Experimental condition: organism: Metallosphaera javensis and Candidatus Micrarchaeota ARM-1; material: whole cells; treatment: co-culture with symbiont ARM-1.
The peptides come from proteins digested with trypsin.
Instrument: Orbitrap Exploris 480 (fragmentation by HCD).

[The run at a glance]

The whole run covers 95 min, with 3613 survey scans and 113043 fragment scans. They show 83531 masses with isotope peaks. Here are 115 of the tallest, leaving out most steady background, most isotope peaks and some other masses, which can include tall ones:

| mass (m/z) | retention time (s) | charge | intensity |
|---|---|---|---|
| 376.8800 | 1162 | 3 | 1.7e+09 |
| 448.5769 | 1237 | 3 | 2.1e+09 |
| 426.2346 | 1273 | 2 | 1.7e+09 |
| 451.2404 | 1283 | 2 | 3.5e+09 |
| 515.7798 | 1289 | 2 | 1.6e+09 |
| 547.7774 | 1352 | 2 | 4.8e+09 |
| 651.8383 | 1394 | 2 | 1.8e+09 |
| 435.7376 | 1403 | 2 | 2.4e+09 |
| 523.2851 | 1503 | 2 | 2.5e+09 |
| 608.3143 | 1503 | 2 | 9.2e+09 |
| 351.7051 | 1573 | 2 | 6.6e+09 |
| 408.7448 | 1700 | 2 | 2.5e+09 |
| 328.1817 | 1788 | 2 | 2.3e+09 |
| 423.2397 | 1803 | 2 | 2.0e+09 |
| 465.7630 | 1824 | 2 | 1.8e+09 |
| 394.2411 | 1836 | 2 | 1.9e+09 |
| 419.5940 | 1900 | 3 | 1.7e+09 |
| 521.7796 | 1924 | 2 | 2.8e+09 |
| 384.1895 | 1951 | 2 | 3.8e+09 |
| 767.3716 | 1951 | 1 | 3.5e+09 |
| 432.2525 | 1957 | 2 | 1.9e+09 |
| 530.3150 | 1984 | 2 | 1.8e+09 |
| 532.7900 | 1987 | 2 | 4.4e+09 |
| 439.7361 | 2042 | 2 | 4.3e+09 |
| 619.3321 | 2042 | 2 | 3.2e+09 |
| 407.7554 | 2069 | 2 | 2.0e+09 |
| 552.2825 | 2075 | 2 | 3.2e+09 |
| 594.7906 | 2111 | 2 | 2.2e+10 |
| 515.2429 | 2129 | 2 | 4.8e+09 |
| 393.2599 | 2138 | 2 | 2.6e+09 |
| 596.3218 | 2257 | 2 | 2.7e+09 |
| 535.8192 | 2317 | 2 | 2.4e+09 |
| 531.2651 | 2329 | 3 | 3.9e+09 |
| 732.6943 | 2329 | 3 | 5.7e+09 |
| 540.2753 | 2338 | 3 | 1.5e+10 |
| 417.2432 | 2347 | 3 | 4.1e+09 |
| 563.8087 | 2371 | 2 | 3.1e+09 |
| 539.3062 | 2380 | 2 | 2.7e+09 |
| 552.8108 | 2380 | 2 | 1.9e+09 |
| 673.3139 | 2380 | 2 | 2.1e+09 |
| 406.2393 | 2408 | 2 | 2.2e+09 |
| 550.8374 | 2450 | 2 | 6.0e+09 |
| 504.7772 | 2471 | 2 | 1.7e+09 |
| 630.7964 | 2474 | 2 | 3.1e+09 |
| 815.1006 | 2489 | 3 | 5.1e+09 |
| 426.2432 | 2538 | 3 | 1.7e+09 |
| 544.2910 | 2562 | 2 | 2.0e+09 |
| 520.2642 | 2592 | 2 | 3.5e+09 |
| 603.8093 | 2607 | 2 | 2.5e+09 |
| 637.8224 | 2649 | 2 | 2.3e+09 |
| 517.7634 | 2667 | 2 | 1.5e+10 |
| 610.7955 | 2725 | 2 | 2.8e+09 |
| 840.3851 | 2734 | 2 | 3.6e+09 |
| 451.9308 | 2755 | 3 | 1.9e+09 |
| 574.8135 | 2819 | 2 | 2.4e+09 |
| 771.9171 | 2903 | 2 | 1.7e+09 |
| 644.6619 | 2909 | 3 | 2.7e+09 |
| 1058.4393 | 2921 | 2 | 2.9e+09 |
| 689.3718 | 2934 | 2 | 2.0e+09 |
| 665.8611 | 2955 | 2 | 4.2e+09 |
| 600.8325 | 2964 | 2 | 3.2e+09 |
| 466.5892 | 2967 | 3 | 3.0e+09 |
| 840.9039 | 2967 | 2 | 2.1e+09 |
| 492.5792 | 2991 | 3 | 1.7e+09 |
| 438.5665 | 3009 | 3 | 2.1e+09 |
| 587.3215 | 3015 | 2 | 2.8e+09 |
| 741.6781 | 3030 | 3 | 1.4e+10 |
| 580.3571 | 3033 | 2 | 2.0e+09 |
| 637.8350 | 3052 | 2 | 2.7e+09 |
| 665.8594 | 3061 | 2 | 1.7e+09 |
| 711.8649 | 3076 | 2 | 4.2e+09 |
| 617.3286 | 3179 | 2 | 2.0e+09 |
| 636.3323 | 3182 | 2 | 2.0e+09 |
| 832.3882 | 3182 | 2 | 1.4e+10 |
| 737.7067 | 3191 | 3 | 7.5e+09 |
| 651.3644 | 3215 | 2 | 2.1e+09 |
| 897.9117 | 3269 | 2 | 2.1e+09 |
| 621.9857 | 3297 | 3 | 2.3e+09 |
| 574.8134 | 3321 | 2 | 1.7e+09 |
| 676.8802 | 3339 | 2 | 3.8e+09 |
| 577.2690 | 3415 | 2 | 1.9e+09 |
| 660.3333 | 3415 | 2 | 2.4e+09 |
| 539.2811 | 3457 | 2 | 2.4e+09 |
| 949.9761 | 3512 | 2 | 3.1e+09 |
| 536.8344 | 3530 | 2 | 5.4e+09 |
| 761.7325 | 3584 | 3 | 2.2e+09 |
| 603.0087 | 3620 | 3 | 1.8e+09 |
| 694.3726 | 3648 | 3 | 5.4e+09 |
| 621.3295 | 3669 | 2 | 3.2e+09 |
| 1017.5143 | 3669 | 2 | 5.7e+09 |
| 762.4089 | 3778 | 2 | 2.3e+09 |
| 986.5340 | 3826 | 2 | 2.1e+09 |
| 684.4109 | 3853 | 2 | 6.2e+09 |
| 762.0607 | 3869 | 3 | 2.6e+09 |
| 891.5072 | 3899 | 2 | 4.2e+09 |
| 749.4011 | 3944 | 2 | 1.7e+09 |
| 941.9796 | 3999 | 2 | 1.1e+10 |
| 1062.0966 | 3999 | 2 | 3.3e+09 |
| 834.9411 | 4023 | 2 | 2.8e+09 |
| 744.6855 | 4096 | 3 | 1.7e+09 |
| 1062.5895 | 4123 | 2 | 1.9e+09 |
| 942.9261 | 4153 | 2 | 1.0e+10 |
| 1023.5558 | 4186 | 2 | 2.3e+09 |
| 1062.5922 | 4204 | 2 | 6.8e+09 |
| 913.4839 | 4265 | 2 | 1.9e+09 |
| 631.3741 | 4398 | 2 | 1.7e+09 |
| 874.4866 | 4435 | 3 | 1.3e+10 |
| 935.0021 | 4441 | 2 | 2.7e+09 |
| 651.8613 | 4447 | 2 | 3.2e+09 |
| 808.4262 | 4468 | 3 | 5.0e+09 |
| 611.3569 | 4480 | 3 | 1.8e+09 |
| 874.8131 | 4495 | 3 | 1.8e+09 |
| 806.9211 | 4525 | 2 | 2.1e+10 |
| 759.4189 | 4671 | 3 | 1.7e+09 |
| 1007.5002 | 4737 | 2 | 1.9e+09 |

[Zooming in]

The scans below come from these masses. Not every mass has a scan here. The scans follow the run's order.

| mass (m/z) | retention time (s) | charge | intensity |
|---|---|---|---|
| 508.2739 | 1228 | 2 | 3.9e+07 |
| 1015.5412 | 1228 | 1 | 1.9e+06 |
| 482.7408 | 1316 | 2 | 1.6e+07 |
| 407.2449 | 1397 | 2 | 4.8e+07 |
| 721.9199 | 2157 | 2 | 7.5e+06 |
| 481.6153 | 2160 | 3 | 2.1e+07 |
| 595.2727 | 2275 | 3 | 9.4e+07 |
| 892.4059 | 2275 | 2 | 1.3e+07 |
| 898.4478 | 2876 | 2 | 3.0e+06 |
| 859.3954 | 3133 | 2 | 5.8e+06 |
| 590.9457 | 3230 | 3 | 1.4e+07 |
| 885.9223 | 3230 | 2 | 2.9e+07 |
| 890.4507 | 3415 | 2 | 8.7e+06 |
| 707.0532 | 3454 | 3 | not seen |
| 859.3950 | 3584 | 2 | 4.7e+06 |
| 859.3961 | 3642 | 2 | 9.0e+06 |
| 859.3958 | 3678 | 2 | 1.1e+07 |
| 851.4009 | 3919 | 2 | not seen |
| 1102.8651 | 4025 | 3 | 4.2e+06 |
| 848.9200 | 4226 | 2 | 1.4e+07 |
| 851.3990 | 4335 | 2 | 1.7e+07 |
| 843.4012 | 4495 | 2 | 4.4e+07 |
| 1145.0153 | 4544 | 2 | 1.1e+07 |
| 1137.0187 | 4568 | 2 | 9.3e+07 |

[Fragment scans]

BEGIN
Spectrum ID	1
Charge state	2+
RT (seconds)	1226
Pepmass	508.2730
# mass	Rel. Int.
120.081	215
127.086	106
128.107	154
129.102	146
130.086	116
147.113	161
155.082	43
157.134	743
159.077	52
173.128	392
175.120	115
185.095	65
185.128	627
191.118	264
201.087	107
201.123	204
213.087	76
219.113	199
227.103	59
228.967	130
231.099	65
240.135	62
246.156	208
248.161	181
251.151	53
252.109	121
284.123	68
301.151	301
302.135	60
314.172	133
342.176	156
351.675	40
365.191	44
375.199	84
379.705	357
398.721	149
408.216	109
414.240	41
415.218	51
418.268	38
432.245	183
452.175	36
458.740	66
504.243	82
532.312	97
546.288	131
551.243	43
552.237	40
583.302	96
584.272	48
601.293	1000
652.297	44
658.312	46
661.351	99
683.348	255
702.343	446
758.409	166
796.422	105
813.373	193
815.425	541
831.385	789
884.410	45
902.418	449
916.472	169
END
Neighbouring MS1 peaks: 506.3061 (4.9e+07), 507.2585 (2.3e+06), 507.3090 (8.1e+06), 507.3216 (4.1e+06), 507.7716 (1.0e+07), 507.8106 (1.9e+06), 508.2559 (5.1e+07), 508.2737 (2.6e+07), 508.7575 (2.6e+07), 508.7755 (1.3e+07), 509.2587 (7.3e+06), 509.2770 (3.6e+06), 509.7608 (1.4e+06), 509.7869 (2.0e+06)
Leading candidate: VTGPENAVTK (confidence 99%)
Explained peaks: {"129.102": "y1-H2O+", "130.086": "y1-NH3+", "147.113": "y1+", "173.128": "a2+", "201.123": "b2+", "240.135": "b3-H2O+", "248.161": "y2+", "284.123": "internal GPE", "379.705": "y7++", "408.216": "y8++", "418.268": "y4+", "458.740": "y9++", "532.312": "y5+", "652.297": "b7-NH3+", "661.351": "y6+", "758.409": "y7+", "815.425": "y8+", "916.472": "y9+"}

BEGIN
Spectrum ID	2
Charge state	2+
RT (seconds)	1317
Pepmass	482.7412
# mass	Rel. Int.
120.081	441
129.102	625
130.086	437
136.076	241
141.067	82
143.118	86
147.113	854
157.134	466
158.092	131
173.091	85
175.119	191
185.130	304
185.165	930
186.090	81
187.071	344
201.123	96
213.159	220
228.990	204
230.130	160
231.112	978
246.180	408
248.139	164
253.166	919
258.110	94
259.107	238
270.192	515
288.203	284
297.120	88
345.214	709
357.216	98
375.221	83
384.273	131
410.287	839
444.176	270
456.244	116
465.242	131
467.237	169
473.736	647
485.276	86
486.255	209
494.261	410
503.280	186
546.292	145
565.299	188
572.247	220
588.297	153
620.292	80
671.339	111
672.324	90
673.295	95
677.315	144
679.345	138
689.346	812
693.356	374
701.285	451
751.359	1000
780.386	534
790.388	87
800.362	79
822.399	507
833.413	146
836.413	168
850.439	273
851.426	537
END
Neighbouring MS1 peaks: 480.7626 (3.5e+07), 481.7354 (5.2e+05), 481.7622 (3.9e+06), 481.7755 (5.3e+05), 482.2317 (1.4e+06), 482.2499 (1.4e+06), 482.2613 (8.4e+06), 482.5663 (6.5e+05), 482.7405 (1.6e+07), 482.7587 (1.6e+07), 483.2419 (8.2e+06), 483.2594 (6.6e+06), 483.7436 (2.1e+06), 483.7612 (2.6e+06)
Leading candidate: QFGEQEVK (confidence 98%)
Explained peaks: {"120.081": "imm(F)", "129.102": "y1-H2O+", "130.086": "y1-NH3+", "147.113": "y1+", "246.180": "y2+", "248.139": "a2+", "259.107": "b2-NH3+", "357.216": "y3-H2O+", "375.221": "y3+", "473.736": "precursor-H2O++", "485.276": "y4-H2O+", "486.255": "y4-NH3+", "503.280": "y4+", "572.247": "b5-H2O+", "671.339": "y6-H2O+", "672.324": "y6-NH3+", "689.346": "y6+", "701.285": "b6-H2O+", "800.362": "b7-H2O+", "836.413": "y7+"}

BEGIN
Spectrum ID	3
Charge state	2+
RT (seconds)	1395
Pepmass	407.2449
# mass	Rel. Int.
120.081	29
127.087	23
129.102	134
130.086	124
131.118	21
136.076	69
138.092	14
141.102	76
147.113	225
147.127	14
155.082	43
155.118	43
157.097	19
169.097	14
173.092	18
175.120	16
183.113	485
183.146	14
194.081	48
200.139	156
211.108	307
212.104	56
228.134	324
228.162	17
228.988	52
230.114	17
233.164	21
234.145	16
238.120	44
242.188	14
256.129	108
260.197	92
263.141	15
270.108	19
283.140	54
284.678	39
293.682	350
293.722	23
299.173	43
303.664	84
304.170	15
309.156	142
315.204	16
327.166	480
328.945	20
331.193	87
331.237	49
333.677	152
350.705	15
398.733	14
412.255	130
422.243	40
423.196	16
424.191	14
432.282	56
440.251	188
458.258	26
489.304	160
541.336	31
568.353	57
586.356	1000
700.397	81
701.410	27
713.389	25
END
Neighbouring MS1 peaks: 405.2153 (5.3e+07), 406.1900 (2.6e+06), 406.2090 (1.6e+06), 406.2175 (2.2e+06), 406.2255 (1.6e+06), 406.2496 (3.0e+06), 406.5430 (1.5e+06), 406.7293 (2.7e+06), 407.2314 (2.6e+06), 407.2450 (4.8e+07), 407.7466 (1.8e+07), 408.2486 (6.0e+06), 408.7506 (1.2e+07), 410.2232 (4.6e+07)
Leading candidate: LNPGTAIK (confidence 99%)
Explained peaks: {"127.087": "internal PG-CO", "129.102": "y1-H2O+", "130.086": "y1-NH3+", "147.113": "y1+", "155.082": "internal PG", "173.092": "internal TA", "200.139": "a2+", "211.108": "b2-NH3+", "212.104": "internal NP", "228.134": "b2+", "230.114": "internal GTA", "238.120": "internal PGT-H2O", "242.188": "y2-H2O+", "256.129": "internal PGT", "260.197": "y2+", "284.678": "y6-H2O++", "293.682": "y6++", "327.166": "internal PGTA", "331.237": "y3+", "350.705": "y7++", "398.733": "precursor-NH3++", "432.282": "y4+", "440.251": "internal PGTAI", "489.304": "y5+", "586.356": "y6+", "700.397": "y7+"}

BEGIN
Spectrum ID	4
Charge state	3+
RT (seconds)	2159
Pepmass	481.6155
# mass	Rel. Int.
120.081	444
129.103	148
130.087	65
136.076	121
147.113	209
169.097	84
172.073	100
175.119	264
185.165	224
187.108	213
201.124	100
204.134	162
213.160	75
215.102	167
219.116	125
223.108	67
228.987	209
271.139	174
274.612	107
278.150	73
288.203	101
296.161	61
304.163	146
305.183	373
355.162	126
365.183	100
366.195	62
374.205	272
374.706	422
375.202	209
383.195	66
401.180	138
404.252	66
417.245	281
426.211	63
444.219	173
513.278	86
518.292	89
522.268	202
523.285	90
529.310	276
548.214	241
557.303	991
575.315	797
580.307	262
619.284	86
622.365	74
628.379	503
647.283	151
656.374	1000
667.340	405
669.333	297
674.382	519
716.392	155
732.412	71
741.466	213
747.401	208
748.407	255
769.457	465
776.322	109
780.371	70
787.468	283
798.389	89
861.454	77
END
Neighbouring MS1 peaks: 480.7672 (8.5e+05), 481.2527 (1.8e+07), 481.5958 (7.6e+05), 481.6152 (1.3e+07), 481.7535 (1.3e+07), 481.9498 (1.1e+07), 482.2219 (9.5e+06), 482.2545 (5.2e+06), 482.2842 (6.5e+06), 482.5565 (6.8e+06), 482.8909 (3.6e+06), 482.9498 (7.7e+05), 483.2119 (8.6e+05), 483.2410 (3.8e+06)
Leading candidate: REGTLVLVGNVTGK (confidence 99%)
Explained peaks: {"129.103": "y1-H2O+", "130.087": "y1-NH3+", "147.113": "y1+", "187.108": "y2-NH3+", "204.134": "y2+", "271.139": "internal VGN", "305.183": "y3+", "404.252": "y4+", "426.211": "b4-H2O+", "444.219": "b4+", "518.292": "y5+", "529.310": "a5+", "557.303": "b5+", "575.315": "y6+", "628.379": "a6+", "656.374": "b6+", "674.382": "y7+", "741.466": "a7+", "769.457": "b7+", "787.468": "y8+"}
Apparently also in the isolation window: RDEM[+15.9949]VEFFAER/3 at m/z 482.22, with y1+ 175.119, y2+ 304.163, y3+ 375.202, b3+ 401.180, y4+ 522.268, b4+ 548.214, b5+ 647.283, y5+ 669.333, b6+ 776.322

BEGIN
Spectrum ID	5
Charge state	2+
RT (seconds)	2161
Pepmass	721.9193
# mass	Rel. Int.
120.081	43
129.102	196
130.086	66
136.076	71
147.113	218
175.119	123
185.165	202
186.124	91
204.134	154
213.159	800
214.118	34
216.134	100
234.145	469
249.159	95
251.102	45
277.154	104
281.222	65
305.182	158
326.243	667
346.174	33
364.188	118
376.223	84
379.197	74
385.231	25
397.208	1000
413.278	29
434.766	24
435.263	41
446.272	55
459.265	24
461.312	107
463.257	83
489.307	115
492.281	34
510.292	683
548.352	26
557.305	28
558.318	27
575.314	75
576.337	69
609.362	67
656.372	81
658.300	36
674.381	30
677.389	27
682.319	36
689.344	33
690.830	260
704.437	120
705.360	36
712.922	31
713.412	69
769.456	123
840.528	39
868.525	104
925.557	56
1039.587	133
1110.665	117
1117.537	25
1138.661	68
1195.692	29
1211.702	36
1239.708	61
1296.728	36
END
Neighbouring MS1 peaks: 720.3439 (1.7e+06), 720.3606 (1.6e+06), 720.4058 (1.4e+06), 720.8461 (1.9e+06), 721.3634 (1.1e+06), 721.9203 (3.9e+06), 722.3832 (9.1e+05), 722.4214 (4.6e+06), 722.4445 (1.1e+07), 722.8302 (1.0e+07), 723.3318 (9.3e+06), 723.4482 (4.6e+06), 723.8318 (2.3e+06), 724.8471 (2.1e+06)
Same neutral mass as scan 4, in a different charge state and at about the same time. Shared peaks include scan 4's b5+, b6+, b7+, y1+, y2+, y3+, y6+ and y7+.
Leading candidate: REGTLVLVGNVTGK (confidence 99%)
Explained peaks: {"129.102": "y1-H2O+", "130.086": "y1-NH3+", "147.113": "y1+", "186.124": "y2-H2O+", "204.134": "y2+", "305.182": "y3+", "326.243": "internal LVL", "376.223": "b7-H2O++", "385.231": "b7++", "434.766": "b8++", "435.263": "y9-NH3++", "557.305": "b5+", "575.314": "y6+", "656.372": "b6+", "674.381": "y7+", "713.412": "precursor-NH3++", "769.456": "b7+", "840.528": "a8+", "868.525": "b8+", "1039.587": "b10+", "1110.665": "a11+", "1138.661": "b11+", "1239.708": "b12+", "1296.728": "b13+"}

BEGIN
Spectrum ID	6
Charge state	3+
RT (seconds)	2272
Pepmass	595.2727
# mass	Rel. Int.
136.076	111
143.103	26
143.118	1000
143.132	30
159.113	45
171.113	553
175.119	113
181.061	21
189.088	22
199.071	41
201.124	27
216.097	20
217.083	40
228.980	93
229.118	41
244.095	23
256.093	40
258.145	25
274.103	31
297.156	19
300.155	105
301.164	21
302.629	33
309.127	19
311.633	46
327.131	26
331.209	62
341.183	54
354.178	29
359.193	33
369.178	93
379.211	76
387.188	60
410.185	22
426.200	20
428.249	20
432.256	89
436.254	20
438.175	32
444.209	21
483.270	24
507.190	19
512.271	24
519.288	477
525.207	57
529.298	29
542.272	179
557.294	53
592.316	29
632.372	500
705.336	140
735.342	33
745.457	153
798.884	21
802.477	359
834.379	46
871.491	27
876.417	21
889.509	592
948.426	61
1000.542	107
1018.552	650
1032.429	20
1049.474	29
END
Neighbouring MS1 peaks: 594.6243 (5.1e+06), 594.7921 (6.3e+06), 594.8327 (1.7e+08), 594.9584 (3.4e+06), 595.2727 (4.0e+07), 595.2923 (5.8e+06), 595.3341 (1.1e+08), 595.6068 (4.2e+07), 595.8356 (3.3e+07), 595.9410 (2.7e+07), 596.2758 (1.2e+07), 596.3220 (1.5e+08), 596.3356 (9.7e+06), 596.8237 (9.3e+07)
Leading candidate: GNHESPLTNEYYGFR (confidence 99%)
Explained peaks: {"136.076": "imm(Y)", "175.119": "y1+", "302.629": "b6-H2O++", "309.127": "b3+", "311.633": "b6++", "379.211": "y3+", "410.185": "b8-NH3++", "438.175": "b4+", "507.190": "b5-H2O+", "525.207": "b5+", "542.272": "y4+", "705.336": "y5+", "735.342": "b7+", "834.379": "y6+", "948.426": "y7+", "1032.429": "y8-NH3+", "1049.474": "y8+"}
Apparently also in the isolation window: AVESGLLSTGVR/2 at m/z 594.83, with b2+ 171.113, b3+ 300.155, y3+ 331.209, b4+ 387.188, y4+ 432.256, b5+ 444.209, y5+ 519.288, b6+ 557.294, y6+ 632.372, y7+ 745.457, y8+ 802.477, y9+ 889.509, y10+ 1018.552

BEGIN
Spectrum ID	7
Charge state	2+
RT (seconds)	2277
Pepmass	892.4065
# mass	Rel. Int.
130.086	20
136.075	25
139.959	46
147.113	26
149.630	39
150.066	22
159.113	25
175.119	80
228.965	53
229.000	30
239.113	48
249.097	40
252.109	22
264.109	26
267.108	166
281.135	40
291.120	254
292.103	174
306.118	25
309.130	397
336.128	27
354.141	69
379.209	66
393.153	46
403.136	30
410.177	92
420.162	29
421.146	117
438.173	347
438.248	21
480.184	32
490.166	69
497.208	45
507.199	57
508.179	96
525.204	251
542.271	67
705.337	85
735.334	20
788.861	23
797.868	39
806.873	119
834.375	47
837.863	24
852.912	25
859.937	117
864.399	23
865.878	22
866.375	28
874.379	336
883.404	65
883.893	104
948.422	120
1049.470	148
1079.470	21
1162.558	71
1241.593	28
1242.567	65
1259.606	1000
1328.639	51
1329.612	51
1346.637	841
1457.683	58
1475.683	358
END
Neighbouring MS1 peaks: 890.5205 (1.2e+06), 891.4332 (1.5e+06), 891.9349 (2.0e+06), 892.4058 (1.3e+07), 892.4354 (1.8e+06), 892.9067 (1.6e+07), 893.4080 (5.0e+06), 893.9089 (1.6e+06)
Same neutral mass as scan 6, at another charge and at about the same time. Recurring here: scan 6's b5+, y1+, y3+, y4+, y5+, y6+, y7+ and y8+.
Leading candidate: GNHESPLTNEYYGFR (confidence 99%)
Explained peaks: {"136.075": "imm(Y)", "175.119": "y1+", "239.113": "internal HE-CO", "249.097": "internal HE-H2O", "252.109": "internal NH", "267.108": "internal HE", "281.135": "a3+", "291.120": "b3-H2O+", "292.103": "b3-NH3+", "309.130": "b3+", "336.128": "internal HES-H2O", "354.141": "internal HES", "379.209": "y3+", "410.177": "a4+", "420.162": "b4-H2O+", "421.146": "b4-NH3+", "438.173": "b4+", "497.208": "a5+", "507.199": "b5-H2O+", "508.179": "b5-NH3+", "525.204": "b5+", "542.271": "y4+", "705.337": "y5+", "797.868": "y13-H2O++", "806.873": "y13++", "834.375": "y6+", "883.404": "precursor-H2O++", "883.893": "precursor-NH3++", "948.422": "y7+", "1049.470": "y8+", "1079.470": "b10+", "1162.558": "y9+", "1241.593": "y10-H2O+", "1259.606": "y10+", "1328.639": "y11-H2O+", "1329.612": "y11-NH3+", "1346.637": "y11+", "1475.683": "y12+"}

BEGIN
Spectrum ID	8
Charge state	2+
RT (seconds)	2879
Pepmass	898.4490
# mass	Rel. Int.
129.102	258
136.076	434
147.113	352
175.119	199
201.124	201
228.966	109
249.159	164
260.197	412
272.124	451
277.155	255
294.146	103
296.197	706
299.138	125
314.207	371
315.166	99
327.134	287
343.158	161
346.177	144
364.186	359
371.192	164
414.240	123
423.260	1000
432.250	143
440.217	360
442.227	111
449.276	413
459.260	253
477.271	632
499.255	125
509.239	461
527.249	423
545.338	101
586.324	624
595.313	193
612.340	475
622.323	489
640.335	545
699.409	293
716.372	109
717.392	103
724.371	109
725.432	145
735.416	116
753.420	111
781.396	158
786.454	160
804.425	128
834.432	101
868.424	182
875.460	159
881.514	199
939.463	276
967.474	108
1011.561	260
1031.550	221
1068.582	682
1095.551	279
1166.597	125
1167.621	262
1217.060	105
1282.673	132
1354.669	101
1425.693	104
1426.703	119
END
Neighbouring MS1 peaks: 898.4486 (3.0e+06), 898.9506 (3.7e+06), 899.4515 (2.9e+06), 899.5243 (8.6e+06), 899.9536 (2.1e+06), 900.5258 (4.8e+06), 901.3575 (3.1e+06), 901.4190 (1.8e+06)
Leading candidate: GDVVASTAGVASGPVSFM[+15.9949]K (confidence 99%)
Explained peaks: {"129.102": "y1-H2O+", "147.113": "y1+", "272.124": "b3+", "294.146": "y2+", "371.192": "b4+", "442.227": "b5+", "717.392": "y7-CH4SO+", "724.371": "y6+", "781.396": "y7+", "804.425": "y8-CH4SO+", "868.424": "y8+", "875.460": "y9-CH4SO+", "939.463": "y9+", "1031.550": "y11-CH4SO+", "1095.551": "y11+", "1166.597": "y12+", "1354.669": "y14+", "1425.693": "y15+", "1426.703": "y15+ 13C"}

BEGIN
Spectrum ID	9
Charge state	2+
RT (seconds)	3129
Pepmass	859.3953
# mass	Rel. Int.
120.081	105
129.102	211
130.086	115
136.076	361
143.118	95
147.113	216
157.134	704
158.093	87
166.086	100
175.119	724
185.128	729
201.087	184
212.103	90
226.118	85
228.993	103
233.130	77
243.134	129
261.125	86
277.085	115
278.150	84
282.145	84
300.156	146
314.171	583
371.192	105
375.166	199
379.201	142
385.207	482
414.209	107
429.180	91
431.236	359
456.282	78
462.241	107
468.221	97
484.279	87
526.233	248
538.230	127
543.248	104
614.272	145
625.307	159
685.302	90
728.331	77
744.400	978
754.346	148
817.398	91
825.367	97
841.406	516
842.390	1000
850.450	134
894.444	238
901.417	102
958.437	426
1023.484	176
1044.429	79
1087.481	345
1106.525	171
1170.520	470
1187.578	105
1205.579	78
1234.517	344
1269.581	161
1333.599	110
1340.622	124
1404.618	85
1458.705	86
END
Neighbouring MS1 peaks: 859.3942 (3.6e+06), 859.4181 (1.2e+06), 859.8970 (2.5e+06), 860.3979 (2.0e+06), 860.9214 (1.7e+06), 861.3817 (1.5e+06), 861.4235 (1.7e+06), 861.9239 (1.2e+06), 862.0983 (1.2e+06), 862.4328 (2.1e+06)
Leading candidate: ALEAVM[+15.9949]EGFEVM[+15.9949]TMK (confidence 99%)
Explained peaks: {"120.081": "imm(F)", "129.102": "y1-H2O+", "130.086": "y1-NH3+", "147.113": "y1+", "157.134": "a2+", "185.128": "b2+", "261.125": "y2-NH3+", "278.150": "y2+", "282.145": "internal EAV-H2O", "300.156": "internal EAV", "314.171": "b3+", "379.201": "y3+", "385.207": "b4+", "456.282": "a5+", "462.241": "y4-CH4SO+", "484.279": "b5+", "526.233": "y4+", "625.307": "y5+", "754.346": "y6+", "894.444": "y8-CH4SO+", "901.417": "y7+", "958.437": "y8+", "1023.484": "y9-CH4SO+", "1087.481": "y9+", "1170.520": "y10-CH4SO+", "1234.517": "y10+", "1269.581": "y11-CH4SO+", "1340.622": "y12-CH4SO+", "1404.618": "y12+"}

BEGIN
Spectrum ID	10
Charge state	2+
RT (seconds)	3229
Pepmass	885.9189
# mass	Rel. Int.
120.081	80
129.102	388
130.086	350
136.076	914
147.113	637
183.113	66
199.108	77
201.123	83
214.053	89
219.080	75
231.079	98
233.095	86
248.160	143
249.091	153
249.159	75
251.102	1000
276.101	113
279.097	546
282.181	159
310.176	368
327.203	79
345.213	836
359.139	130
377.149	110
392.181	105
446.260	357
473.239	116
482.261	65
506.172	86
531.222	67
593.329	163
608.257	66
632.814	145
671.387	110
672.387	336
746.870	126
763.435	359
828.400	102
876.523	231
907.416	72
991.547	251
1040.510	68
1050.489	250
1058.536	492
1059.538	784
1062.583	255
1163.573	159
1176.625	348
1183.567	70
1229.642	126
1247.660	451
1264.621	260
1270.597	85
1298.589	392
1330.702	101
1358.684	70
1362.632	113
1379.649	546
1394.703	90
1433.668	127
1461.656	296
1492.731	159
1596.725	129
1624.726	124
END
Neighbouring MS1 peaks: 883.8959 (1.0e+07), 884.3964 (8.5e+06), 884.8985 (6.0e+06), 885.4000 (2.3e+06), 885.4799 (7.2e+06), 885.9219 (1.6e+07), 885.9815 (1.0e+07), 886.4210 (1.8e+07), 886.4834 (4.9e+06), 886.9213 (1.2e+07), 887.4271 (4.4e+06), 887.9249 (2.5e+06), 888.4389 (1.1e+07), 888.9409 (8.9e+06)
Leading candidate: DYIDTLYREEYYK (confidence 99%)
Explained peaks: {"129.102": "y1-H2O+", "130.086": "y1-NH3+", "136.076": "imm(Y)", "147.113": "y1+", "251.102": "a2+", "279.097": "b2+", "310.176": "y2+", "392.181": "b3+", "473.239": "y3+", "608.257": "b5+", "632.814": "y9++", "746.870": "y11++", "828.400": "y12++", "1040.510": "b8+", "1050.489": "y7+", "1163.573": "y8+", "1264.621": "y9+", "1270.597": "a10+", "1298.589": "b10+", "1362.632": "y10-NH3+", "1379.649": "y10+", "1461.656": "b11+", "1492.731": "y11+", "1596.725": "a12+", "1624.726": "b12+"}

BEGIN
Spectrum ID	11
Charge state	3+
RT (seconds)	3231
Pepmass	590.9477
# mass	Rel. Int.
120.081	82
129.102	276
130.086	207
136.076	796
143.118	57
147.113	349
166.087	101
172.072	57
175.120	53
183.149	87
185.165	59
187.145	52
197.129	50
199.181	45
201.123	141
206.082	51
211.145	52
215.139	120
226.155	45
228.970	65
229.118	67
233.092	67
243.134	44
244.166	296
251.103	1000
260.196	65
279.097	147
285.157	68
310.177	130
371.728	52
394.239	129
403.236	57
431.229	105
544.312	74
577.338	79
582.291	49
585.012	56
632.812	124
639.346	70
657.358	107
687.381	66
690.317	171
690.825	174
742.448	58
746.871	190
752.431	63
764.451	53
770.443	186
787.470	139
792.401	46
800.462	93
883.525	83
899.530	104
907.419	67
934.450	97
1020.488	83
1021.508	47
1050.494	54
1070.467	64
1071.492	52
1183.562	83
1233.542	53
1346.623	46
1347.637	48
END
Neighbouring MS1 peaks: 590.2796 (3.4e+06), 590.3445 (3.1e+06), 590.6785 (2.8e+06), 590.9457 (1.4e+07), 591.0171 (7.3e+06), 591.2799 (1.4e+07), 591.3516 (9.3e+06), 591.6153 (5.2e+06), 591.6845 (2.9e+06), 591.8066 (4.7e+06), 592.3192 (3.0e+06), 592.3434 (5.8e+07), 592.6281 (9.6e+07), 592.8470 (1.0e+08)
The same neutral mass as scan 10, in a different charge state and at about the same time. The peaks in common include scan 10's b2+, y1+, y2+, y7+, y9++ and y11++.
Leading candidate: DYIDTLYREEYYK (confidence 99%)
Explained peaks: {"129.102": "y1-H2O+", "130.086": "y1-NH3+", "136.076": "imm(Y)", "147.113": "y1+", "187.145": "internal TL-CO", "197.129": "internal TL-H2O", "201.123": "internal ID-CO", "215.139": "internal TL", "229.118": "internal ID", "251.103": "a2+", "279.097": "b2+", "310.177": "y2+", "582.291": "y8++", "632.812": "y9++", "746.871": "y11++", "1050.494": "y7+"}

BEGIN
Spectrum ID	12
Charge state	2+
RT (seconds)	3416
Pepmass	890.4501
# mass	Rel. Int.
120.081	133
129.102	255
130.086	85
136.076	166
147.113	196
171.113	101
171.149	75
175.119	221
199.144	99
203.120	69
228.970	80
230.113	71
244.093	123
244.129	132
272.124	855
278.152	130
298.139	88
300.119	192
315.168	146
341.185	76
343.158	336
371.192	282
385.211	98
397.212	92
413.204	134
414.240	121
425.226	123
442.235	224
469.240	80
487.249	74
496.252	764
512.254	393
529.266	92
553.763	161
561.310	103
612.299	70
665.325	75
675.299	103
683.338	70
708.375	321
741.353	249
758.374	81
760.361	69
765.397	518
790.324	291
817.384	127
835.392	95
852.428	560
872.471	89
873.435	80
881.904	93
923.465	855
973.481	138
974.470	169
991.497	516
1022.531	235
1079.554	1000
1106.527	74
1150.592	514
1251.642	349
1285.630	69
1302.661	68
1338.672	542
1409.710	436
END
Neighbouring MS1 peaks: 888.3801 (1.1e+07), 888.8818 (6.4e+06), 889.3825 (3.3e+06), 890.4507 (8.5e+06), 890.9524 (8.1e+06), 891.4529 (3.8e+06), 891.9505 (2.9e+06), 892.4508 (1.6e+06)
Against scan 8, the neutral mass is about 16.00 Da lighter. The peaks in common include that scan's b3+, b4+ and y1+. Shifted by that mass: scan 8's y2+ to 278.152, y6+ to 708.375, y7+ to 765.397, y8+ to 852.428, y9+ to 923.465.
Leading candidate: GDVVASTAGVASGPVSFMK (confidence 99%)
Explained peaks: {"120.081": "imm(F)", "129.102": "y1-H2O+", "130.086": "y1-NH3+", "147.113": "y1+", "171.113": "internal VA", "171.149": "internal VV-CO", "199.144": "internal VV", "230.113": "internal TAG", "244.129": "a3+", "272.124": "b3+", "278.152": "y2+", "315.168": "internal GVAS", "341.185": "internal SGPV", "371.192": "b4+", "385.211": "internal DVVA", "425.226": "y3+", "512.254": "y4+", "529.266": "b6+", "612.299": "b7-H2O+", "683.338": "b8-H2O+", "708.375": "y6+", "758.374": "b9+", "765.397": "y7+", "852.428": "y8+", "923.465": "y9+", "1022.531": "y10+", "1079.554": "y11+", "1150.592": "y12+", "1251.642": "y13+", "1338.672": "y14+", "1409.710": "y15+"}

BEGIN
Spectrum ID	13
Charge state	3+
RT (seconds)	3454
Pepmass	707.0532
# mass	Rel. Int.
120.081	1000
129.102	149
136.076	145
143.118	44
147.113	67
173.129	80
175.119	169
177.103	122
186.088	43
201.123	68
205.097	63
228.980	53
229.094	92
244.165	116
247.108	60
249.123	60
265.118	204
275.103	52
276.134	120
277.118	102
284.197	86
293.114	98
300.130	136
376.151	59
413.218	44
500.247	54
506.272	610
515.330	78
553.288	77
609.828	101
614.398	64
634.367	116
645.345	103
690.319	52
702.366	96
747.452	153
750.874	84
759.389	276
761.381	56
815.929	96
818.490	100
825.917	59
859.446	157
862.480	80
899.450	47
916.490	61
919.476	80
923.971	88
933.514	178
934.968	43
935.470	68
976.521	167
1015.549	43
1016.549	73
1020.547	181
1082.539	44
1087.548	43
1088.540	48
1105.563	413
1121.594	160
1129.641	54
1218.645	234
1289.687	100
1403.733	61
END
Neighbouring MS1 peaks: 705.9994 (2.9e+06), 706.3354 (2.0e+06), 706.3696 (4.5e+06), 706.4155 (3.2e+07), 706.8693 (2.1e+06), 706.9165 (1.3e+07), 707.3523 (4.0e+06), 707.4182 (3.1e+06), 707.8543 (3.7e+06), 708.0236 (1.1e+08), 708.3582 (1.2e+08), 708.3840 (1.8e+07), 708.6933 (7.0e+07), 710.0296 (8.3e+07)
Leading candidate: no confident match

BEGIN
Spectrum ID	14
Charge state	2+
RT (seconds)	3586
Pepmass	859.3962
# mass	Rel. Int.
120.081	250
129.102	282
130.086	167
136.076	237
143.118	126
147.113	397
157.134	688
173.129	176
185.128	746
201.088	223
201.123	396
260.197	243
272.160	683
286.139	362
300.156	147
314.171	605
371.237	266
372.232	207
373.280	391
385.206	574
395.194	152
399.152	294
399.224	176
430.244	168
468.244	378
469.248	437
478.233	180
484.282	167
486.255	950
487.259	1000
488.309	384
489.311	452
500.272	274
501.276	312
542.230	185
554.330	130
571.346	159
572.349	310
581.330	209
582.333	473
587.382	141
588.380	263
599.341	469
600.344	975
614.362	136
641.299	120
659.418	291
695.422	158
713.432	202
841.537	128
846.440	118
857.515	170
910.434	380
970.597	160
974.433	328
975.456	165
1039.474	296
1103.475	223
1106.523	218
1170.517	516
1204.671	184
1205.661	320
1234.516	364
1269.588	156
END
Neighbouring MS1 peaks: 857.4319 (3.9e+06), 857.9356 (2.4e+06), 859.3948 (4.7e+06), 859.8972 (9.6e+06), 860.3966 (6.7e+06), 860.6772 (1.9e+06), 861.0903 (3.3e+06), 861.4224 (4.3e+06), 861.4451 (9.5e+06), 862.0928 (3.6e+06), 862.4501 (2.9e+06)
The same precursor as scan 9, but 8 min later. A modification may sit on another residue here, which would move the fragments between the two sites. Shared peaks include scan 9's b2+, b3+, b4+, b5+, y1+ and y10+.
Leading candidate: ALEAVMEGFEVM[+15.9949]TM[+15.9949]K (confidence 99%)
Explained peaks: {"120.081": "imm(F)", "129.102": "y1-H2O+", "130.086": "y1-NH3+", "147.113": "y1+", "157.134": "a2+", "185.128": "b2+", "300.156": "internal EAV", "314.171": "b3+", "385.206": "b4+", "395.194": "y3+", "478.233": "y4-CH4SO+", "484.282": "b5+", "542.230": "y4+", "641.299": "y5+", "910.434": "y8-CH4SO+", "974.433": "y8+", "1039.474": "y9-CH4SO+", "1103.475": "y9+", "1170.517": "y10-CH4SO+", "1234.516": "y10+", "1269.588": "y11-CH4SO+"}

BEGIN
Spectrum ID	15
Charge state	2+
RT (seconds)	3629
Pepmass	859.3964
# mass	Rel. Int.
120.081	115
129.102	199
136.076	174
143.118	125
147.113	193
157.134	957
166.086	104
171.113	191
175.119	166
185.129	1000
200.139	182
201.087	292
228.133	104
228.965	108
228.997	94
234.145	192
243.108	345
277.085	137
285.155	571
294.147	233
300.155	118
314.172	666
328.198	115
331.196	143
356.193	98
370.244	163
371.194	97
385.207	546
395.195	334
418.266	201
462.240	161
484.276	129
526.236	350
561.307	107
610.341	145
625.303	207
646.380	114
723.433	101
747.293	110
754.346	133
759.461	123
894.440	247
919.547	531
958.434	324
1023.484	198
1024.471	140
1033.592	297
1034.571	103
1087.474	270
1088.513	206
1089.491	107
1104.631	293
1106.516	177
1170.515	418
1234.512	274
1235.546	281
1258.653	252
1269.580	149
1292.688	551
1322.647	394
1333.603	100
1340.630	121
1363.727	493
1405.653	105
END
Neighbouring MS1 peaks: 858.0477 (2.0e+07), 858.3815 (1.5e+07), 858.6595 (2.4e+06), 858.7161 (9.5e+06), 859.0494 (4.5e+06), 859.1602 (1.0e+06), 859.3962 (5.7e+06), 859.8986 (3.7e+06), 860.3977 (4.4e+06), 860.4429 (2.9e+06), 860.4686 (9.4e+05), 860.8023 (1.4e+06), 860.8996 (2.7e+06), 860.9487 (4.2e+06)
The same precursor as scan 14. A modification may sit on another residue here, which would move the fragments between the two sites. Recurring here: scan 14's b2+, b3+, b4+, b5+, y1+, y3+ and y10+.
Leading candidate: ALEAVM[+15.9949]EGFEVMTM[+15.9949]K (confidence 99%)
Explained peaks: {"120.081": "imm(F)", "129.102": "y1-H2O+", "147.113": "y1+", "157.134": "a2+", "185.129": "b2+", "294.147": "y2+", "300.155": "internal EAV", "314.172": "b3+", "331.196": "y3-CH4SO+", "385.207": "b4+", "395.195": "y3+", "462.240": "y4-CH4SO+", "484.276": "b5+", "526.236": "y4+", "561.307": "y5-CH4SO+", "625.303": "y5+", "754.346": "y6+", "894.440": "y8-CH4SO+", "958.434": "y8+", "1023.484": "y9-CH4SO+", "1087.474": "y9+", "1170.515": "y10-CH4SO+", "1234.512": "y10+", "1269.580": "y11-CH4SO+"}

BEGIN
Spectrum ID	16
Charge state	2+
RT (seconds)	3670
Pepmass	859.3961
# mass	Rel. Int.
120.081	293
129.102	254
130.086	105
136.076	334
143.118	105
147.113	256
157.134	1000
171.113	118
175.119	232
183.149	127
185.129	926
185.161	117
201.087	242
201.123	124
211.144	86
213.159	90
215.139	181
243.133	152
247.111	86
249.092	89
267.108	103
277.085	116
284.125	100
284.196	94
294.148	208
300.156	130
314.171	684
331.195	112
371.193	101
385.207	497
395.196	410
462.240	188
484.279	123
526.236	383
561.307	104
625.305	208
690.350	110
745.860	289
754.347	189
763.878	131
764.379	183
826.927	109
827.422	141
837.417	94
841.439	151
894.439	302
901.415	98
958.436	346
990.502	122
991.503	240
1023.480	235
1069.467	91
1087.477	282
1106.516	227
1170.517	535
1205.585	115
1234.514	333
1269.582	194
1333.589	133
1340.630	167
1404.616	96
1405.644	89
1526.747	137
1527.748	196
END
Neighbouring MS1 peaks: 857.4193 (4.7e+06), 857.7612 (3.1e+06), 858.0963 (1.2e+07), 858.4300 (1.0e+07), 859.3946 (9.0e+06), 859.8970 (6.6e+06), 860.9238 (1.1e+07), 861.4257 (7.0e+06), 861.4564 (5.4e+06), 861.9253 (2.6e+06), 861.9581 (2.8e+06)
Same precursor as scan 14. A modification may sit on another residue here, which would move the fragments between the two sites. Recurring here: that scan's b2+, b3+, b4+, b5+, y1+, y3+ and y10+.
Leading candidate: ALEAVM[+15.9949]EGFEVMTM[+15.9949]K (confidence 99%)
Explained peaks: {"120.081": "imm(F)", "129.102": "y1-H2O+", "130.086": "y1-NH3+", "143.118": "internal AV-CO", "147.113": "y1+", "157.134": "a2+", "171.113": "internal AV", "185.129": "b2+", "201.087": "internal EA", "215.139": "internal LE-CO", "243.133": "internal LE", "247.111": "internal VM[+15.9949]", "249.092": "internal TM[+15.9949]", "277.085": "internal M[+15.9949]E", "294.148": "y2+", "300.156": "internal EAV", "314.171": "b3+", "331.195": "y3-CH4SO+", "385.207": "b4+", "395.196": "y3+", "462.240": "y4-CH4SO+", "484.279": "b5+", "526.236": "y4+", "561.307": "y5-CH4SO+", "625.305": "y5+", "690.350": "y6-CH4SO+", "754.347": "y6+", "837.417": "y7-CH4SO+", "894.439": "y8-CH4SO+", "901.415": "y7+", "958.436": "y8+", "1023.480": "y9-CH4SO+", "1069.467": "y9-H2O+", "1087.477": "y9+", "1170.517": "y10-CH4SO+", "1234.514": "y10+", "1269.582": "y11-CH4SO+", "1333.589": "y11+", "1340.630": "y12-CH4SO+", "1404.616": "y12+"}

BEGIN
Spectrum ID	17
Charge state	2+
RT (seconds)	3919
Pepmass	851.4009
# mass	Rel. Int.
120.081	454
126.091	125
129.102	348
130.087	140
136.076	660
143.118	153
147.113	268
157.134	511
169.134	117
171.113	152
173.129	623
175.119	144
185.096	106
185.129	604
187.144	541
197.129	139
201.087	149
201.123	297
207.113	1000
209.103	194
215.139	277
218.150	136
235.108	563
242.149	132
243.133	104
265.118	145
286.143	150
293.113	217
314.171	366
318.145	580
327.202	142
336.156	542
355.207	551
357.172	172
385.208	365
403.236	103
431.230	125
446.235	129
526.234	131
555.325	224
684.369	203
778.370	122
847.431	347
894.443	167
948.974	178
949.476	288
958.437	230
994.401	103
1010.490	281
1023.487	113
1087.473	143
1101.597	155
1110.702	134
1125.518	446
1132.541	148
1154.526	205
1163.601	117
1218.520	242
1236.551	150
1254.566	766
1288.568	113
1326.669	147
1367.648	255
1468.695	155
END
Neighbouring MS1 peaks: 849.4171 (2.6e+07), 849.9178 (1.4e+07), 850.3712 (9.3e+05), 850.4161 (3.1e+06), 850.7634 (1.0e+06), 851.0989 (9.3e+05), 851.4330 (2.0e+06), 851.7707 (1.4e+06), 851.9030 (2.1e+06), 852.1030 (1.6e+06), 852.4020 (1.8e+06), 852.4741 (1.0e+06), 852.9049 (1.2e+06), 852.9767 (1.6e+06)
Against scan 9, this peptide measures about 15.99 Da lighter. Shared peaks include scan 9's b2+, b3+, b4+, y1+, y4+, y8+ and y9+. Shifted by that mass: scan 9's y10+ to 1218.520.
Leading candidate: ALEAVMEGFEVM[+15.9949]TMK (confidence 65%); ALEAVMEGFEVMTM[+15.9949]K (confidence 30%)
Explained peaks (first sequence): {"120.081": "imm(F)", "129.102": "y1-H2O+", "130.087": "y1-NH3+", "147.113": "y1+", "157.134": "a2+", "185.129": "b2+", "314.171": "b3+", "385.208": "b4+", "526.234": "y4+", "894.443": "y8-CH4SO+", "958.437": "y8+", "1023.487": "y9-CH4SO+", "1087.473": "y9+", "1154.526": "y10-CH4SO+", "1218.520": "y10+"}

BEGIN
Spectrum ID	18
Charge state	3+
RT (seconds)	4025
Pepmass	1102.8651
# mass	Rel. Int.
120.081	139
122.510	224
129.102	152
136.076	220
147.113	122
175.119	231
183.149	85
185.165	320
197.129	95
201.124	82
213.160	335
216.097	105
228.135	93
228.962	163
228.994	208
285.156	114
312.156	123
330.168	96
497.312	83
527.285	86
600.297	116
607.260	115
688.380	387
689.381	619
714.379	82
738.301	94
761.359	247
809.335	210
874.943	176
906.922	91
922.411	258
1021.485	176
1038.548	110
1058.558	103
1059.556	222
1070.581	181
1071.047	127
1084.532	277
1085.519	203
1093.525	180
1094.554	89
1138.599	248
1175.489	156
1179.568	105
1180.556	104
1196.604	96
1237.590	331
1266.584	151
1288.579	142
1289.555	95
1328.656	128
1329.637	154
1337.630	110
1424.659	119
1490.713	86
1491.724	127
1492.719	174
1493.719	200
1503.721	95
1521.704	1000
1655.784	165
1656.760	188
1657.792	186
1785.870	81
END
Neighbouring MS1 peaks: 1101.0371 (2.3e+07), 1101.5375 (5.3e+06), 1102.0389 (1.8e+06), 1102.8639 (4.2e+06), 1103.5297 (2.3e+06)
Leading candidate: VILGN[+0.9840]PEDEKDLMSAGIPSASSAVIAMEDDTK picked at isotope +2 (confidence 65%); VILGNPEDEKDLMSAGIPSASSAVIAMEDDTK picked at isotope +3 (confidence 25%)
Explained peaks (first sequence): {"129.102": "y1-H2O+", "147.113": "y1+", "185.165": "a2+", "213.160": "b2+", "216.097": "internal SAG", "607.260": "y5+", "738.301": "y6+", "761.359": "y15++", "809.335": "y7+", "922.411": "y8+", "1021.485": "y9+", "1179.568": "y11+", "1266.584": "y12+", "1337.630": "y13+", "1424.659": "y14+", "1503.721": "y15-H2O+", "1521.704": "y15+"}

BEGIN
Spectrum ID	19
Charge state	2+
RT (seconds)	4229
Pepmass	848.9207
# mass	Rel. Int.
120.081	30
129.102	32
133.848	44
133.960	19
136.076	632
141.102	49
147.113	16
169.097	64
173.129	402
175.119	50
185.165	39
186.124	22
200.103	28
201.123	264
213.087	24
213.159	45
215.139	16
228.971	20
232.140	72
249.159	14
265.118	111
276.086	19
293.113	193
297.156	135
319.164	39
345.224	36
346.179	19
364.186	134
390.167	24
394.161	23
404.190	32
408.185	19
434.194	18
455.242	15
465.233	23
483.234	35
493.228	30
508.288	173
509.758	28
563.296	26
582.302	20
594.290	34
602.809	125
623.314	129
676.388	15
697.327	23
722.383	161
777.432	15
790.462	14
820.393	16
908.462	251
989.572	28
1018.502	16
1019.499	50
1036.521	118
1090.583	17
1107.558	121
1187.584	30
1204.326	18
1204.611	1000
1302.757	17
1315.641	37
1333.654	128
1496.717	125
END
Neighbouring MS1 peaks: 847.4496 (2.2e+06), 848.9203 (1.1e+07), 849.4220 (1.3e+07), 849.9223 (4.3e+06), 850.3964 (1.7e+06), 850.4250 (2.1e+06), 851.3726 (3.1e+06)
Leading candidate: SIYEPAQWVDYLGR (confidence 99%)
Explained peaks: {"136.076": "imm(Y)", "141.102": "internal PA-CO", "169.097": "internal PA", "173.129": "a2+", "175.119": "y1+", "200.103": "internal AQ", "201.123": "b2+", "232.140": "y2+", "265.118": "internal YE-CO", "293.113": "internal YE", "297.156": "internal PAQ", "345.224": "y3+", "346.179": "b3-H2O+", "364.186": "b3+", "390.167": "internal YEP", "465.233": "a4+", "483.234": "internal PAQW", "493.228": "b4+", "508.288": "y4+", "509.758": "y8-H2O++", "582.302": "internal PAQWV", "594.290": "y10-NH3++", "602.809": "y10++", "623.314": "y5+", "697.327": "internal PAQWVD", "722.383": "y6+", "908.462": "y7+", "1018.502": "y8-H2O+", "1019.499": "y8-NH3+", "1036.521": "y8+", "1107.558": "y9+", "1187.584": "y10-NH3+", "1204.611": "y10+", "1315.641": "y11-H2O+", "1333.654": "y11+", "1496.717": "y12+"}

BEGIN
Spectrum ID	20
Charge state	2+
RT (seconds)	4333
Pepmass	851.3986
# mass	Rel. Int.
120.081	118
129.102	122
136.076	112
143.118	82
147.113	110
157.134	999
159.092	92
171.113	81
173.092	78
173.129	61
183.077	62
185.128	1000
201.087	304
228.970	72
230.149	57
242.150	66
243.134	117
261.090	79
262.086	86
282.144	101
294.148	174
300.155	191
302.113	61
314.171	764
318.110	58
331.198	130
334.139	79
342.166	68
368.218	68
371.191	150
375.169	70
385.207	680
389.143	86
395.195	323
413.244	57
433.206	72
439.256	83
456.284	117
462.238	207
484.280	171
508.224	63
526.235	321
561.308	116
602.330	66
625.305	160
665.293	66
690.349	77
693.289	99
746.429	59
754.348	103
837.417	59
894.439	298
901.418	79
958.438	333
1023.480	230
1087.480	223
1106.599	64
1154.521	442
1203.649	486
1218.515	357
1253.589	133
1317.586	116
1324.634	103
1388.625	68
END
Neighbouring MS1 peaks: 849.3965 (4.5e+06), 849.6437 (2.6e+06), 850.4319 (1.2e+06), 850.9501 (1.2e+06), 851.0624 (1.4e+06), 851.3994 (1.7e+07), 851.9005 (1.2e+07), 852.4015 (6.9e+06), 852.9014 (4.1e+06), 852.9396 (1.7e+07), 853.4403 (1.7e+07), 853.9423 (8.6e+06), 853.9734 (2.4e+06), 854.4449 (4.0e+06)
Against scan 9, the neutral mass is about 15.99 Da lighter. The peaks in common include that scan's b5+, y1+, y4+, y5+, y6+, y7+, y8+ and y9+. Shifted by that mass: scan 9's y10+ to 1218.515, y12+ to 1388.625.
Leading candidate: ALEAVMEGFEVMTM[+15.9949]K (confidence 99%)
Explained peaks: {"120.081": "imm(F)", "129.102": "y1-H2O+", "143.118": "internal AV-CO", "147.113": "y1+", "157.134": "a2+", "171.113": "internal AV", "173.092": "internal EA-CO", "183.077": "internal EA-H2O", "185.128": "b2+", "201.087": "internal EA", "230.149": "y2-CH4SO+", "243.134": "internal LE", "261.090": "internal ME", "282.144": "internal EAV-H2O", "294.148": "y2+", "300.155": "internal EAV", "314.171": "b3+", "318.110": "internal MEG", "331.198": "y3-CH4SO+", "334.139": "internal EGF", "385.207": "b4+", "395.195": "y3+", "433.206": "internal GFEV", "456.284": "a5+", "462.238": "y4-CH4SO+", "484.280": "b5+", "508.224": "y4-H2O+", "526.235": "y4+", "561.308": "y5-CH4SO+", "625.305": "y5+", "690.349": "y6-CH4SO+", "754.348": "y6+", "837.417": "y7-CH4SO+", "894.439": "y8-CH4SO+", "901.418": "y7+", "958.438": "y8+", "1023.480": "y9-CH4SO+", "1087.480": "y9+", "1154.521": "y10-CH4SO+", "1218.515": "y10+", "1253.589": "y11-CH4SO+", "1317.586": "y11+", "1324.634": "y12-CH4SO+", "1388.625": "y12+"}

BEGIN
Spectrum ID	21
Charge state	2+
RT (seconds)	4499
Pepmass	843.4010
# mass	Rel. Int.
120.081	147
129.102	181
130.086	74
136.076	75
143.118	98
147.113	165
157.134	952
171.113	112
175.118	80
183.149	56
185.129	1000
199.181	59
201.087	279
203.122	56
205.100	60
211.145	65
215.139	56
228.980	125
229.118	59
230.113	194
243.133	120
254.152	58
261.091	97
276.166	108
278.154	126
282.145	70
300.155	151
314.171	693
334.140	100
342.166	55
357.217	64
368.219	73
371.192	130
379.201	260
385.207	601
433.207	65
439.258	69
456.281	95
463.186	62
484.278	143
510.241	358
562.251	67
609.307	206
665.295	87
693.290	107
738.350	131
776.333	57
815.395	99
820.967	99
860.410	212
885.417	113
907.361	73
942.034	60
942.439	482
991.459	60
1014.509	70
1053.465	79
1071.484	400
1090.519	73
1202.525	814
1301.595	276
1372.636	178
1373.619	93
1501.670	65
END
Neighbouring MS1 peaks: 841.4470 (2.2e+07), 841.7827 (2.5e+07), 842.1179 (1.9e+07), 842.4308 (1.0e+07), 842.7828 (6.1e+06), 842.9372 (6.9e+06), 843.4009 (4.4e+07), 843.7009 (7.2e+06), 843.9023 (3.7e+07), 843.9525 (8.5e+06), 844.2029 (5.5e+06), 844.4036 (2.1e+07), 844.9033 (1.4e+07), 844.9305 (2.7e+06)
Against scan 20, this peptide measures about 16.00 Da lighter. The peaks in common include that scan's b2+, b3+, b4+, b5+ and y1+. Moved by the same mass: that scan's y2+ to 278.154, y3+ to 379.201, y4+ to 510.241, y5+ to 609.307, y6+ to 738.350.
Leading candidate: ALEAVMEGFEVMTMK (confidence 99%)
Explained peaks: {"120.081": "imm(F)", "129.102": "y1-H2O+", "130.086": "y1-NH3+", "143.118": "internal AV-CO", "147.113": "y1+", "157.134": "a2+", "171.113": "internal AV", "185.129": "b2+", "201.087": "internal EA", "215.139": "internal LE-CO", "229.118": "internal EV", "243.133": "internal LE", "261.091": "internal ME", "278.154": "y2+", "282.145": "internal EAV-H2O", "300.155": "internal EAV", "314.171": "b3+", "334.140": "internal EGF", "379.201": "y3+", "385.207": "b4+", "433.207": "internal GFEV", "456.281": "a5+", "463.186": "internal EGFE", "484.278": "b5+", "510.241": "y4+", "609.307": "y5+", "738.350": "y6+", "885.417": "y7+", "942.439": "y8+", "1053.465": "y9-H2O+", "1071.484": "y9+", "1202.525": "y10+", "1301.595": "y11+", "1372.636": "y12+", "1501.670": "y13+"}

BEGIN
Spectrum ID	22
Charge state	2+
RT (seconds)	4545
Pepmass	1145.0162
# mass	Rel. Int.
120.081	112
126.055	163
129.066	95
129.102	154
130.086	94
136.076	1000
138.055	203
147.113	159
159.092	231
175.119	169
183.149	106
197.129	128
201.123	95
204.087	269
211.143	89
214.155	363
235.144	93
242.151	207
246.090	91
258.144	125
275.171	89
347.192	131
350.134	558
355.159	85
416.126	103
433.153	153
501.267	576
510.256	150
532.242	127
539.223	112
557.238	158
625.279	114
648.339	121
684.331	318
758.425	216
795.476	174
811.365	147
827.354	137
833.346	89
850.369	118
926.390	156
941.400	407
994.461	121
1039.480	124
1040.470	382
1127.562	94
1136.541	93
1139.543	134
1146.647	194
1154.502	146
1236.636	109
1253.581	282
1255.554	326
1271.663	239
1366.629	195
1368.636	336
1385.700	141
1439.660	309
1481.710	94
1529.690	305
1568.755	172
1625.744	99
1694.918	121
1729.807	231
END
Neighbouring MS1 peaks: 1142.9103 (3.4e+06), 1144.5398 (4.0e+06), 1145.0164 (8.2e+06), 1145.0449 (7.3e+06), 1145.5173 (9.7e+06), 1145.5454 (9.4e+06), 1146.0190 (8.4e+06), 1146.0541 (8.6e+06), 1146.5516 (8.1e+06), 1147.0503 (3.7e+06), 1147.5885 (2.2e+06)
Leading candidate: ADYVTNWWNVVNW[+15.9949]DYAEK (confidence 70%)
Explained peaks: {"129.102": "y1-H2O+", "130.086": "y1-NH3+", "136.076": "imm(Y)", "147.113": "y1+", "159.092": "imm(W)", "258.144": "y2-H2O+", "347.192": "y3+", "350.134": "b3+", "510.256": "y4+", "532.242": "b5-H2O+", "625.279": "y5+", "827.354": "y6+", "833.346": "b7-NH3+", "850.369": "b7+", "941.400": "y7+", "1040.470": "y8+", "1139.543": "y9+", "1253.581": "y10+", "1439.660": "y11+", "1625.744": "y12+"}

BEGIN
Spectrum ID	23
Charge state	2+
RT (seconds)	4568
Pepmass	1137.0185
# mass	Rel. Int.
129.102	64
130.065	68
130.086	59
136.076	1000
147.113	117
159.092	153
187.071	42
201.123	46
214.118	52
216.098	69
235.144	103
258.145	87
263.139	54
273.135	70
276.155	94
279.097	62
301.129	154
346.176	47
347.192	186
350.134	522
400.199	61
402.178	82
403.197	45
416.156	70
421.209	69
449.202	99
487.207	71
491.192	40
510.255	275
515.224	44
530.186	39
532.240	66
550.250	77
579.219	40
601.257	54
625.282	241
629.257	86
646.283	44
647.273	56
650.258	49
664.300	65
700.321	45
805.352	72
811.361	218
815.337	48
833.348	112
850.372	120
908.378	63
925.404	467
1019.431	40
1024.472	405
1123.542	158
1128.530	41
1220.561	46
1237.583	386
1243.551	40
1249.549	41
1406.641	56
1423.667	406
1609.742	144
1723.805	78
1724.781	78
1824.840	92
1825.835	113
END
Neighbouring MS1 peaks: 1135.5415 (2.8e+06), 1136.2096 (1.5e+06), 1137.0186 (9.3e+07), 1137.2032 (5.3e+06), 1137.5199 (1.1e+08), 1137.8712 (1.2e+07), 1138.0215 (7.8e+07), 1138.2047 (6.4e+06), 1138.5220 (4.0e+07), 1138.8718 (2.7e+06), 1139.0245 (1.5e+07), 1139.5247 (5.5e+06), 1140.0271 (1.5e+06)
Leading candidate: ADYVTNWWNVVNWDYAEK (confidence 99%)
Explained peaks: {"129.102": "y1-H2O+", "130.086": "y1-NH3+", "136.076": "imm(Y)", "147.113": "y1+", "159.092": "imm(W)", "187.071": "b2+", "201.123": "internal VT", "214.118": "internal NV", "216.098": "internal TN", "235.144": "internal YV-CO", "258.145": "y2-H2O+", "263.139": "internal YV", "273.135": "internal NW-CO", "276.155": "y2+", "279.097": "internal DY", "301.129": "internal NW", "347.192": "y3+", "350.134": "b3+", "400.199": "internal WNV", "402.178": "internal TNW", "416.156": "internal NWD", "421.209": "a4+", "449.202": "b4+", "487.207": "internal NWW", "510.255": "y4+", "515.224": "internal VNWD", "532.240": "b5-H2O+", "550.250": "b5+", "579.219": "internal NWDY", "625.282": "y5+", "646.283": "b6-H2O+", "811.361": "y6+", "833.348": "b7-NH3+", "850.372": "b7+", "908.378": "y7-NH3+", "925.404": "y7+", "1019.431": "b8-NH3+", "1024.472": "y8+", "1123.542": "y9+", "1220.561": "y10-NH3+", "1237.583": "y10+", "1406.641": "y11-NH3+", "1423.667": "y11+", "1609.742": "y12+", "1824.840": "y14+", "1825.835": "y14+ 13C"}

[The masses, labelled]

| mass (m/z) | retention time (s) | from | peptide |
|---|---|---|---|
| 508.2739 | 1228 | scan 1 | VTGPENAVTK |
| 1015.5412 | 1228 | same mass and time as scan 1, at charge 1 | VTGPENAVTK |
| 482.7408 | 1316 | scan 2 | QFGEQEVK |
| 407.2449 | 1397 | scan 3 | LNPGTAIK |
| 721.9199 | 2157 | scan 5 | REGTLVLVGNVTGK |
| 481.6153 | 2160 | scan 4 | REGTLVLVGNVTGK |
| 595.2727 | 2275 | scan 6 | GNHESPLTNEYYGFR |
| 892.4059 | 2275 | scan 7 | GNHESPLTNEYYGFR |
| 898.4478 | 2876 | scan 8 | GDVVASTAGVASGPVSFM[+15.9949]K |
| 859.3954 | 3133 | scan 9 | ALEAVM[+15.9949]EGFEVM[+15.9949]TMK |
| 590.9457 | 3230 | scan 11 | DYIDTLYREEYYK |
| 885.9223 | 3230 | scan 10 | DYIDTLYREEYYK |
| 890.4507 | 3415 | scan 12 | GDVVASTAGVASGPVSFMK |
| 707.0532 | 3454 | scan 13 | unassigned |
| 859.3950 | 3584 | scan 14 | ALEAVMEGFEVM[+15.9949]TM[+15.9949]K |
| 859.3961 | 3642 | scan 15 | ALEAVM[+15.9949]EGFEVMTM[+15.9949]K |
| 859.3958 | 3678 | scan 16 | ALEAVM[+15.9949]EGFEVMTM[+15.9949]K |
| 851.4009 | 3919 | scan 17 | ALEAVMEGFEVM[+15.9949]TMK (site uncertain) |
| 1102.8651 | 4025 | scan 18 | VILGN[+0.9840]PEDEKDLMSAGIPSASSAVIAMEDDTK picked at isotope +2 (uncertain) |
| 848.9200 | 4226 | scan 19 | SIYEPAQWVDYLGR |
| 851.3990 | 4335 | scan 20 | ALEAVMEGFEVMTM[+15.9949]K |
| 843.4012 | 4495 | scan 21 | ALEAVMEGFEVMTMK |
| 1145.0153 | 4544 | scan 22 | ADYVTNWWNVVNW[+15.9949]DYAEK (uncertain) |
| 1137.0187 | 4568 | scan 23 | ADYVTNWWNVVNWDYAEK |